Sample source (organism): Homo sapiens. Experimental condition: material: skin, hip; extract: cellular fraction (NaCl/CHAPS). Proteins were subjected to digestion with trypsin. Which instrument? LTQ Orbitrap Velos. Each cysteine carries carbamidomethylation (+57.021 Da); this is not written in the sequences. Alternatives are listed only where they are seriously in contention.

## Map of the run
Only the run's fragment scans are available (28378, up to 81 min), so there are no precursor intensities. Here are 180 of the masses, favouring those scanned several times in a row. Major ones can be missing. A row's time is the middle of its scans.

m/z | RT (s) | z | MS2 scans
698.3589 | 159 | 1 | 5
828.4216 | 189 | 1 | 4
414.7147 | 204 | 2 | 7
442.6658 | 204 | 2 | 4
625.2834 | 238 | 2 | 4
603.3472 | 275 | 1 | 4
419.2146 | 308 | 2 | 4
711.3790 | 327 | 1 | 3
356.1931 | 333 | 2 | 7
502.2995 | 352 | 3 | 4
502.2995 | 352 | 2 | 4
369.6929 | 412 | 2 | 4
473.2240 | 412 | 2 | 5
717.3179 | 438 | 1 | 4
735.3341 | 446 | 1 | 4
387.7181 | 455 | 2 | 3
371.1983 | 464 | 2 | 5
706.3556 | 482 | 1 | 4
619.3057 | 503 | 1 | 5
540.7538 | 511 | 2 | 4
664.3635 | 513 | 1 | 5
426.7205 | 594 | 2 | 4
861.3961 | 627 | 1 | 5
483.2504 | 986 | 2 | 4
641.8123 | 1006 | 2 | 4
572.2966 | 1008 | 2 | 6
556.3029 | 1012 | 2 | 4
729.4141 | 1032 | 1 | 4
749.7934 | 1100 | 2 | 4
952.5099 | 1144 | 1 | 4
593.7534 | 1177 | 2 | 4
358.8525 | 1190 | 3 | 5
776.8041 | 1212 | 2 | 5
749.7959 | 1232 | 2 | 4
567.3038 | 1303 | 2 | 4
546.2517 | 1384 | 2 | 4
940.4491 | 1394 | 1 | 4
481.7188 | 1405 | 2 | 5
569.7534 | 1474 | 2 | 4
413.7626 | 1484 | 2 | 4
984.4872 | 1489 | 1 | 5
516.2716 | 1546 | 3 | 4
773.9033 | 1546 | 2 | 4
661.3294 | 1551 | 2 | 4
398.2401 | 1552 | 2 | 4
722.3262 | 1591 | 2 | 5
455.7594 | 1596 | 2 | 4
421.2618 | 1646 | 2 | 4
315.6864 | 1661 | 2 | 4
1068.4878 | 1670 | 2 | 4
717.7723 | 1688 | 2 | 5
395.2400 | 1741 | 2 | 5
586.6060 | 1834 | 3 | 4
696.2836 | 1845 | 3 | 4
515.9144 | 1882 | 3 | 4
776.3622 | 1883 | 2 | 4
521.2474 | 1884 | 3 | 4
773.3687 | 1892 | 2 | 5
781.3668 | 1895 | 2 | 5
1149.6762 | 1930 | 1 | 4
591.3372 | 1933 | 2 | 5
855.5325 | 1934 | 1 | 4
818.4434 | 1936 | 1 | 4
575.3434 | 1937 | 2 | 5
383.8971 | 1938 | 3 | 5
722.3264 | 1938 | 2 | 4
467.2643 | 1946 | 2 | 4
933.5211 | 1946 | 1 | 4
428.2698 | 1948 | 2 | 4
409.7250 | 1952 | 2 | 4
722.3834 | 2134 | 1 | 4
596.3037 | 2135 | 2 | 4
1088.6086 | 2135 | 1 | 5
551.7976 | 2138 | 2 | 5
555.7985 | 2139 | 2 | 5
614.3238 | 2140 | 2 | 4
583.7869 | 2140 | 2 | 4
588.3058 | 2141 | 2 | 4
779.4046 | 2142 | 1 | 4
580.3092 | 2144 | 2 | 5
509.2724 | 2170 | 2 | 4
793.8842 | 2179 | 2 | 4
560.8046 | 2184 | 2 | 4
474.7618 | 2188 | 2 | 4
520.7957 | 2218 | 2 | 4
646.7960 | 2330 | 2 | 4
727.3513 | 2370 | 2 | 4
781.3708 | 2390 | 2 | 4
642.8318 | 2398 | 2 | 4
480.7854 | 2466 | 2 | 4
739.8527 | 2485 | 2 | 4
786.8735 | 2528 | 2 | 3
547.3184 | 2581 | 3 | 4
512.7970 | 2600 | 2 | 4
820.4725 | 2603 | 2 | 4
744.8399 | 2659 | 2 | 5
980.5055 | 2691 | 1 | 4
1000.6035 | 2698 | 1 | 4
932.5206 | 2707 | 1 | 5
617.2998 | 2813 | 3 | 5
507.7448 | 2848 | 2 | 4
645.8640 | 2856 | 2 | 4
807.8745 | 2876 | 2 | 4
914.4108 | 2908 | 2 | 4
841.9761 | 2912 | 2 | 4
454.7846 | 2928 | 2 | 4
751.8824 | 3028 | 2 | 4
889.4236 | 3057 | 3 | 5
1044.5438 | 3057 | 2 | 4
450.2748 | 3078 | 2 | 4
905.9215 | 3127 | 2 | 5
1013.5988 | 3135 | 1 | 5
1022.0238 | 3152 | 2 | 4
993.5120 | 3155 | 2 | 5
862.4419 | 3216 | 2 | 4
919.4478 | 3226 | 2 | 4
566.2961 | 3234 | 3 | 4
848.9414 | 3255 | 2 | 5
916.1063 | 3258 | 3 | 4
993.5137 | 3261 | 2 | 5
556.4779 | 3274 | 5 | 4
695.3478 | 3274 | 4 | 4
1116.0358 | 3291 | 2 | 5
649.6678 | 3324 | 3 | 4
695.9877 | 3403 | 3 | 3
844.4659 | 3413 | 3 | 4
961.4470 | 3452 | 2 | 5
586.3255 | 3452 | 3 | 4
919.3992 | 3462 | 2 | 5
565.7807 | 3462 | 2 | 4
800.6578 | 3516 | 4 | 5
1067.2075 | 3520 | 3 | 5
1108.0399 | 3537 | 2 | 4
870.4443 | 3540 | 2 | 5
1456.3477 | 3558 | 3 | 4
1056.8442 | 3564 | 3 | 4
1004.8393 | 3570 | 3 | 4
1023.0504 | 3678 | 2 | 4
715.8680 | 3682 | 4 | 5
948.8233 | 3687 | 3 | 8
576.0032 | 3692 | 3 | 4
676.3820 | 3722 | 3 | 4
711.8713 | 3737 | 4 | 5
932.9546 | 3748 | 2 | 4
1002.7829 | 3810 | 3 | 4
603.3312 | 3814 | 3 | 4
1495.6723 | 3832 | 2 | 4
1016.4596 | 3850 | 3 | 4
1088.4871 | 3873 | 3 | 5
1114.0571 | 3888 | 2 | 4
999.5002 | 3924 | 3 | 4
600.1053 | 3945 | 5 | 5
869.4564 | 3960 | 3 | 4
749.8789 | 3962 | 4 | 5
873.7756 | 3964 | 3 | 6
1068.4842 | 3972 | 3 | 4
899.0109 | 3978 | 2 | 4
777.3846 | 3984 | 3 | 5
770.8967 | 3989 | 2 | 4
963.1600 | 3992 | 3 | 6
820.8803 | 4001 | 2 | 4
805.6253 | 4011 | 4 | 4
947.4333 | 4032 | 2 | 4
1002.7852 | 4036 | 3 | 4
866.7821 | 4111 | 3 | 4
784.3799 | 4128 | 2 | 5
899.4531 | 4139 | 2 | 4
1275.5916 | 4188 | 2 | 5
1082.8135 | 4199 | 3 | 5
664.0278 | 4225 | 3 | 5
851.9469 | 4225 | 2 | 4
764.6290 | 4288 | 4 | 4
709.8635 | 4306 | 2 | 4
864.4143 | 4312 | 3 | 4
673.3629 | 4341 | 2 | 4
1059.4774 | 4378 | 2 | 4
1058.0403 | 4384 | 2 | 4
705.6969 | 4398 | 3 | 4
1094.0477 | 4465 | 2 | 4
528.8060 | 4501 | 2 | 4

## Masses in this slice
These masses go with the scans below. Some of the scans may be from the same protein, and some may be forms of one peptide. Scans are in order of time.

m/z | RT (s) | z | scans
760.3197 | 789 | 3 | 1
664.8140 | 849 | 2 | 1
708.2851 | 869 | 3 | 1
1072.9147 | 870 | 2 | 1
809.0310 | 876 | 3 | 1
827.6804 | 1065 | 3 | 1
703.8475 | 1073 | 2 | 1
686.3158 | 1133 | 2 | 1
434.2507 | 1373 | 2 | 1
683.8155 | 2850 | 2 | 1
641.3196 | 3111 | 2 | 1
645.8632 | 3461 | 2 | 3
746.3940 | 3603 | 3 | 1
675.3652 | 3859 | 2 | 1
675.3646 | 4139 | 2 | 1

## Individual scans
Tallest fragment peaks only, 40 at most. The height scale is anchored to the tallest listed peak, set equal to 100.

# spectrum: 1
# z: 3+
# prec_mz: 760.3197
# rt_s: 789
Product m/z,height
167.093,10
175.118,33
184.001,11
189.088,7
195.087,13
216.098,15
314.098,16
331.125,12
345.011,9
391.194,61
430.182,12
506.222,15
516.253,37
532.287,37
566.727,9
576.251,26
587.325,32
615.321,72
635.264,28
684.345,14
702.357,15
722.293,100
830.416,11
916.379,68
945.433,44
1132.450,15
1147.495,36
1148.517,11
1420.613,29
Peak assignments:
  175.118 y1+ +R
  391.194 y3+ +SE
  506.222 y4+ +D
  635.264 y5+ +E
  722.293 y6+ +S
  430.182 y7++ +H
  916.379 y8+ +G
  1132.450 y10+ +SE
  566.727 y10++
  516.253 b5+
  615.321 b6+ +V
  702.357 b7+ +S
  830.416 b8+ +Q
  945.433 b9+ +D
  1147.495 b11+ +SD
  1420.613 b14+ +SEG
  684.345 b7-H2O+
  587.325 a6+
  167.093 GH-CO internal
  195.087 GH internal
  216.098 SQ internal
  331.125 SQD internal
Best hit: RQGSSVSQDSDSEGHSEDSER, probability 99%

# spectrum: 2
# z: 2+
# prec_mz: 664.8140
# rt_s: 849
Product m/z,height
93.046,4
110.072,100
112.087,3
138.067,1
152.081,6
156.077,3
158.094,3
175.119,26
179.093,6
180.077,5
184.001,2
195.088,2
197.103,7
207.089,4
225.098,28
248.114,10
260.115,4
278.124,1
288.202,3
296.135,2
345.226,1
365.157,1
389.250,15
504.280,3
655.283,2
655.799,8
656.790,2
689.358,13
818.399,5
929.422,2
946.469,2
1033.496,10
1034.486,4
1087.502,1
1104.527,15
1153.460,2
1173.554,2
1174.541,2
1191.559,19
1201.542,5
Peak assignments:
  175.119 y1+ +R
  288.202 y2+ +I
  389.250 y3+ +T
  504.280 y4+ +D
  689.358 y6+ +GQ
  818.399 y7+ +E
  1033.496 y9+ +SQ
  1104.527 y10+ +A
  1191.559 y11+ +S
  225.098 b2+ +HS
  296.135 b3+ +A
  158.094 y1-NH3+
  1087.502 y10-NH3+
  1173.554 y11-H2O+
  1174.541 y11-NH3+
  207.089 b2-H2O+
  278.124 b3-H2O+
  365.157 b4-H2O+
  197.103 a2+
  110.072 immonium H
  112.087 immonium R-NH3
Best hit: HSASQEGQDTIR, probability 99%

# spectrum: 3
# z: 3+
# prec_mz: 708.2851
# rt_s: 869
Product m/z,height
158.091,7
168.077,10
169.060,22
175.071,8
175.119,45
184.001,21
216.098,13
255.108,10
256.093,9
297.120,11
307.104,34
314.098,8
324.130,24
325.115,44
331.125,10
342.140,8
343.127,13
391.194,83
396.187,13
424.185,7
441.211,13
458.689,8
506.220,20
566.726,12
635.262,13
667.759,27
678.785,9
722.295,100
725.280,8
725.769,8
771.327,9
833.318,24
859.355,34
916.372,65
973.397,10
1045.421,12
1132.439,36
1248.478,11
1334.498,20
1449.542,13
Compared with scan 1, this peptide measures about 156.10 Da lighter. Recurring here: scan 1's y1+, y3+, y4+, y5+, y6+, y8+, y10+ and y10++.
Peak assignments:
  175.119 y1+ +R
  391.194 y3+ +SE
  506.220 y4+ +D
  635.262 y5+ +E
  722.295 y6+ +S
  859.355 y7+ +H
  916.372 y8+ +G
  458.689 y8++
  1045.421 y9+ +E
  1132.439 y10+ +S
  566.726 y10++
  1334.498 y12+ +SD
  667.759 y12++
  1449.542 y13+ +D
  725.280 y13++
  168.077 b2-H2O+
  169.060 b2-NH3+
  255.108 b3-H2O+
  256.093 b3-NH3+
  342.140 b4-H2O+
  343.127 b4-NH3+
  441.211 b5-H2O+
  771.327 b8-H2O+
  973.397 b10-H2O+
  158.091 a2+
  175.071 SS internal
  216.098 SQ internal
  324.130 EGH internal
  331.125 SQD internal
Best hit: QGSSVSQDSDSEGHSEDSER, probability 99%

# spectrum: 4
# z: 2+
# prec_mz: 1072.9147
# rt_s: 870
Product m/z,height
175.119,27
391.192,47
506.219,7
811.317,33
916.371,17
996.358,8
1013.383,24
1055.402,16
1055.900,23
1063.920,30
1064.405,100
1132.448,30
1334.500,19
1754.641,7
Peak assignments:
  175.119 y1+ +R
  391.192 y3+ +SE
  506.219 y4+ +D
  916.371 y8+
  1132.448 y10+ +SE
  1334.500 y12+ +SD
  811.317 b8+
  1013.383 b10+ +SD
  1754.641 b17+
  996.358 b10-NH3+
  1064.405 p-NH3++
Best hit: QGSSVSQDSDSEGHSEDSER, carrying a sodium ion in place of a proton (+21.982 Da) at an undetermined site, probability 40%; or anything else, probability 60%

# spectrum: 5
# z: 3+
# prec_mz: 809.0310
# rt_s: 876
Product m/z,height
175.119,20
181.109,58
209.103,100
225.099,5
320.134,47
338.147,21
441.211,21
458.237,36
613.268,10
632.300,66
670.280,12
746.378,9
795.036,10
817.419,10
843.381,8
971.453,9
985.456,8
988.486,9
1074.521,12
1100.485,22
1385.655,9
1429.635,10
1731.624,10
Peak assignments:
  175.119 y1+ +R
  458.237 y4+ +PGE
  632.300 y6+ +SS
  988.486 y9+ +Q(+0.98)AR
  209.103 b2+ +HA
  338.147 b3+ +E
  670.280 b7+
  441.211 y4-NH3+
  971.453 y9-NH3+
  320.134 b3-H2O+
  181.109 a2+
  225.099 SH internal
Best hit: HAETSSGGQAASSHEQ(+0.98)ARSSPGER, probability 65%; or HAETSSGGQAASSHEQARSSPGER isolated at M+1, probability 15%; or HAETSSGGQ(+0.98)AASSHEQARSSPGER, probability 10%

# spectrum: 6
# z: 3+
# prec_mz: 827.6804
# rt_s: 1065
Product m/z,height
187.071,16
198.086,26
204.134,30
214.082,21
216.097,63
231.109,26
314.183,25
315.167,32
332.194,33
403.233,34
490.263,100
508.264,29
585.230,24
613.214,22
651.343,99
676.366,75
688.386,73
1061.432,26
Peak assignments:
  204.134 y2+ +GK
  332.194 y3+ +Q
  403.233 y4+ +A
  490.263 y5+ +S
  676.366 y7+ +SV
  1061.432 y21++
  314.183 y3-H2O+
  315.167 y3-NH3+
  214.082 b3-H2O+
  187.071 EG internal
  198.086 SQ-H2O internal
  216.097 SQ internal
Best hit: SGSQASDSEGHSEDSDTQSVSAQGK, probability 90%

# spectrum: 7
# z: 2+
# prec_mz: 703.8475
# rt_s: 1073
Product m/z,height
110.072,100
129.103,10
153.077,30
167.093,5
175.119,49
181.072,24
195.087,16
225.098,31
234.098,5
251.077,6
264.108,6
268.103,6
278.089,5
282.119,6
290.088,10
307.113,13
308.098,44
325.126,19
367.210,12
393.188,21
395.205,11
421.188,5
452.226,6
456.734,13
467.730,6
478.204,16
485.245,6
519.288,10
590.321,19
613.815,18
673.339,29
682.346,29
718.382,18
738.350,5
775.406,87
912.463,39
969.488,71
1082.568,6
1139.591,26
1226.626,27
Peak assignments:
  175.119 y1+ +R
  519.288 y5+
  590.321 y6+ +A
  718.382 y7+ +Q
  775.406 y8+ +G
  912.463 y9+ +H
  456.734 y9++
  969.488 y10+ +G
  485.245 y10++
  1082.568 y11+ +I
  1139.591 y12+ +G
  1226.626 y13+ +S
  613.815 y13++
  181.072 b1+ +(+43.01)-H
  268.103 b2+ +S
  325.126 b3+ +G
  307.113 b3-H2O+
  153.077 a1+
  167.093 GH-CO internal
  195.087 GH internal
  110.072 immonium H
Best hit: (+43.01)-HSGIGHGQASSAVR, probability 90%

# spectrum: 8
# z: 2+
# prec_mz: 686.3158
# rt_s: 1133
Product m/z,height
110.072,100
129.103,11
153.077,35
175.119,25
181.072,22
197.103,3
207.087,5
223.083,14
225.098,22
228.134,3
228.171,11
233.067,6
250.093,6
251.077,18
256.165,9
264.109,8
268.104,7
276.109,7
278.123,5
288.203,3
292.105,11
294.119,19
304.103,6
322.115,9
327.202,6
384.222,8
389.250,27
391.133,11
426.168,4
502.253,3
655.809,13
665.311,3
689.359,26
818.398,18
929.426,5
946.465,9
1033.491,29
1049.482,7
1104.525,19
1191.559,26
Against scan 2, this peptide measures about 43.00 Da heavier. Recurring here: that scan's y1+, y2+, y3+, y6+, y7+, y9+, y10+ and y11+. Moved by the same mass: scan 2's b2+ to 268.104.
Peak assignments:
  175.119 y1+ +R
  288.203 y2+ +I
  389.250 y3+ +T
  689.359 y6+ +GQD
  818.398 y7+ +E
  946.465 y8+ +Q
  1033.491 y9+ +S
  1104.525 y10+ +A
  1191.559 y11+ +S
  181.072 b1+ +(+43.01)-H
  268.104 b2+ +S
  426.168 b4+ +AS
  929.426 y8-NH3+
  250.093 b2-H2O+
  153.077 a1+
  110.072 immonium H
Best hit: (+43.01)-HSASQEGQDTIR, probability 90%

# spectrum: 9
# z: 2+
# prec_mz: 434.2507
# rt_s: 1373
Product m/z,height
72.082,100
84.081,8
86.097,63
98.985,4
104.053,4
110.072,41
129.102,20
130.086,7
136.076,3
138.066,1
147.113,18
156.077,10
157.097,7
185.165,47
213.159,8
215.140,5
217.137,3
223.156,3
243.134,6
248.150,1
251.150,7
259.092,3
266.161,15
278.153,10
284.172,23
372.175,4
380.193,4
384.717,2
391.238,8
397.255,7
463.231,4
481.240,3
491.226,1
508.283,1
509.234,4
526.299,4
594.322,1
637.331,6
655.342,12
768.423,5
Peak assignments:
  147.113 y1+ +K
  284.172 y2+ +H
  397.255 y3+ +L
  526.299 y4+ +E
  655.342 y5+ +E
  768.423 y6+ +L
  384.717 y6++
  213.159 b2+ +VL
  129.102 y1-H2O+
  130.086 y1-NH3+
  266.161 y2-H2O+
  508.283 y4-H2O+
  637.331 y5-H2O+
  185.165 a2+
  215.140 LE-CO internal
  223.156 LH-CO internal
  243.134 LE internal
  251.150 LH internal
  259.092 EE internal
  372.175 LEE internal
  380.193 ELH internal
  509.234 EELH internal
  72.082 immonium V
  84.081 immonium K-NH3
  86.097 immonium L/I
  110.072 immonium H
Best hit: VLEELHK, probability 99%

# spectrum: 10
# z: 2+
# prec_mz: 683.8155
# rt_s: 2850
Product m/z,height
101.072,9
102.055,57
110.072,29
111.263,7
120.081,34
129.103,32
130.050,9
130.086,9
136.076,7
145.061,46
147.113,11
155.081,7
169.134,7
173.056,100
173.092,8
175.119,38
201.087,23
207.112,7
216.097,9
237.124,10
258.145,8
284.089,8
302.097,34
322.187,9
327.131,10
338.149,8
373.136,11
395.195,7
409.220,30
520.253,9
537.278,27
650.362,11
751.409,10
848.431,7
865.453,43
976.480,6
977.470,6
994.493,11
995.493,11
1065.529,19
Peak assignments:
  175.119 y1+ +R
  322.187 y2+ +F
  409.220 y3+ +S
  537.278 y4+ +Q
  650.362 y5+ +L
  751.409 y6+ +T
  865.453 y7+ +N
  994.493 y8+ +E
  1065.529 y9+ +A
  173.056 b1+ +(+43.01)-E
  302.097 b2+ +E
  373.136 b3+ +A
  520.253 y4-NH3+
  848.431 y7-NH3+
  976.480 y8-H2O+
  977.470 y8-NH3+
  284.089 b2-H2O+
  145.061 a1+
  173.092 EA-CO internal
  201.087 EA internal
  216.097 NT internal
  101.072 immonium Q
  102.055 immonium E
  120.081 immonium F
  995.493 y8+ isotope
Best hit: (+43.01)-EEAENTLQSFR, probability 90%

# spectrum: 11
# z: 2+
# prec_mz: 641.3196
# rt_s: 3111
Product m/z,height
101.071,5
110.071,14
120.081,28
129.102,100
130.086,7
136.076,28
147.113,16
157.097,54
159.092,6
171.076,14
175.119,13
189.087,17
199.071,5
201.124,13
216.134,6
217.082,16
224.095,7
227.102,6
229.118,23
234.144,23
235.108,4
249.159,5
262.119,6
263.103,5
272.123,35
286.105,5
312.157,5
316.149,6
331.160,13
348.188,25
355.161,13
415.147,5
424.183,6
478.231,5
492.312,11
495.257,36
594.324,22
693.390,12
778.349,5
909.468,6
Peak assignments:
  147.113 y1+ +K
  234.144 y2+ +S
  348.188 y3+ +N
  495.257 y4+ +F
  594.324 y5+ +V
  693.390 y6+ +V
  909.468 y8+ +SE
  157.097 b1+ +(+43.01)-L
  272.123 b2+ +D
  130.086 y1-NH3+
  216.134 y2-H2O+
  331.160 y3-NH3+
  478.231 y4-NH3+
  355.161 b3-H2O+
  129.102 a1+
  171.076 TS-H2O internal
  189.087 TS internal
  199.071 DT-H2O internal
  201.124 EV-CO internal
  217.082 DT internal
  229.118 EV internal
  262.119 FN internal
  316.149 SEV internal
  120.081 immonium F
Best hit: (+43.01)-LDTSEVVFNSK, probability 85%; or anything else, probability 15%

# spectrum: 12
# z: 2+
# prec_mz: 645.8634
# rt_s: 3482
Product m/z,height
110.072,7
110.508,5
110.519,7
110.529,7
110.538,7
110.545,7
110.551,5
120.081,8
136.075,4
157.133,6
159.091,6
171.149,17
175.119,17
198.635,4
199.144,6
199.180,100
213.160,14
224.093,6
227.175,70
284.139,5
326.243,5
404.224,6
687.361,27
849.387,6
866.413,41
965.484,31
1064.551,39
Peak assignments:
  175.119 y1+ +R
  965.484 y7+
  1064.551 y8+ +V
  227.175 b2+ +LL
  326.243 b3+ +V
  199.180 a2+
  213.160 LV internal
  110.072 immonium H
Best hit: LLVHQRMHTR, probability 90%

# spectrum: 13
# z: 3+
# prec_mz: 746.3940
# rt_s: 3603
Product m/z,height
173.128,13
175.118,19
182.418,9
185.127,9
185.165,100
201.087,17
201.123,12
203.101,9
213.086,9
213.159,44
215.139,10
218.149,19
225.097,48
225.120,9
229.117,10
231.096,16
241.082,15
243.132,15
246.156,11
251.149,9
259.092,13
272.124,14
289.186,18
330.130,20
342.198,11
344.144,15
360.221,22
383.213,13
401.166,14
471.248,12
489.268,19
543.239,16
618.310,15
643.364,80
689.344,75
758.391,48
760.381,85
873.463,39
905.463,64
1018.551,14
Peak assignments:
  218.149 y2+ +AK
  289.186 y3+ +A
  360.221 y4+ +A
  489.268 y5+ +E
  618.310 y6+ +E
  689.344 y7+ +A
  760.381 y8+ +A
  873.463 y9+ +L
  213.159 b2+ +VL
  342.198 b3+ +E
  471.248 b4+ +E
  201.123 y2-NH3+
  185.165 a2+
  185.127 LA internal
  201.087 AE internal
  215.139 LE-CO internal
  231.096 EE-CO internal
  241.082 EE-H2O internal
  243.132 LE internal
  251.149 LH internal
  259.092 EE internal
  272.124 AAE internal
  330.130 AEE internal
  401.166 AAEE internal
Best hit: VLEELHKAEDSLLAAEEAAAK, probability 99%

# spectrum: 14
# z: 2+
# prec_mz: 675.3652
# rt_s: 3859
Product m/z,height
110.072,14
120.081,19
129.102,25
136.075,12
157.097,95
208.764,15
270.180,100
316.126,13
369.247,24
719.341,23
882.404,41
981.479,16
Peak assignments:
  981.479 y7+
  157.097 b1+ +(+43.01)-L
  270.180 b2+ +L
  369.247 b3+ +V
  129.102 a1+
  110.072 immonium H
Best hit: (+43.01)-LLVHQRM(+15.99)HTR, probability 35%; or anything else, probability 65%

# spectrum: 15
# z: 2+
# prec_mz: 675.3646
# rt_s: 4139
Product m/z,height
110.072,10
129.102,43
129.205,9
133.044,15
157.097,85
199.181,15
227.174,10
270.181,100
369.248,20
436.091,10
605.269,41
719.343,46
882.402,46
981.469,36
Peak assignments:
  981.469 y7+
  157.097 b1+ +(+43.01)-L
  270.181 b2+ +L
  369.248 b3+ +V
  129.102 a1+
  110.072 immonium H
Best hit: (+43.01)-LLVHQRM(+15.99)HTR, probability 35%; or anything else, probability 65%

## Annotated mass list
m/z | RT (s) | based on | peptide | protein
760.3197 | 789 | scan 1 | RQGSSVSQDSDSEGHSEDSER | FLG
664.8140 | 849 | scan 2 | HSASQEGQDTIR | FLG
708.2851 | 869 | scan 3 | QGSSVSQDSDSEGHSEDSER | FLG
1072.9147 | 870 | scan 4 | QGSSVSQDSDSEGHSEDSER and a sodium ion in place of a proton (+21.982 Da), position not fixed by the fragments (only a guess) | FLG, if the peptide is right
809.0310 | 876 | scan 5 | HAETSSGGQAASSHEQ(+0.98)ARSSPGER (uncertain) | FLG
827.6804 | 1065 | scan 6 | SGSQASDSEGHSEDSDTQSVSAQGK | FLG
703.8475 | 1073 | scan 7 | (+43.01)-HSGIGHGQASSAVR | FLG
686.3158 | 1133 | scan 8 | (+43.01)-HSASQEGQDTIR | FLG
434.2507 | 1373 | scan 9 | VLEELHK | TPM1
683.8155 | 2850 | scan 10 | (+43.01)-EEAENTLQSFR | VIM
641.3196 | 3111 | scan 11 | (+43.01)-LDTSEVVFNSK | LGALS7
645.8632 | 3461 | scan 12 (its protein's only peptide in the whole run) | LLVHQRMHTR | ZNF268 (rests on one peptide)
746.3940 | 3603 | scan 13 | VLEELHKAEDSLLAAEEAAAK | TPM1
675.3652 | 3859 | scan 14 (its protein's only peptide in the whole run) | (+43.01)-LLVHQRM(+15.99)HTR (only a guess) | ZNF268, if the peptide is right (rests on one peptide)
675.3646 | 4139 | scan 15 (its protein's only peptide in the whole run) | (+43.01)-LLVHQRM(+15.99)HTR (only a guess) | ZNF268, if the peptide is right (rests on one peptide)

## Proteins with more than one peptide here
- Scans 1, 2, 3, 5, 6, 7 and 8: 6 peptides of Filaggrin (FLG, P20930). These scans cover residues 506-517, 941-961, 1009-1032, 2019-2032 and 2040-2064 of its 4061 residues. Scan 4 may belong here too.
- Scans 9 and 13: 2 peptides of Isoform 6 of Tropomyosin alpha-1 chain (TPM1, P09493-6). These scans cover residues 60-80 of its 284 residues.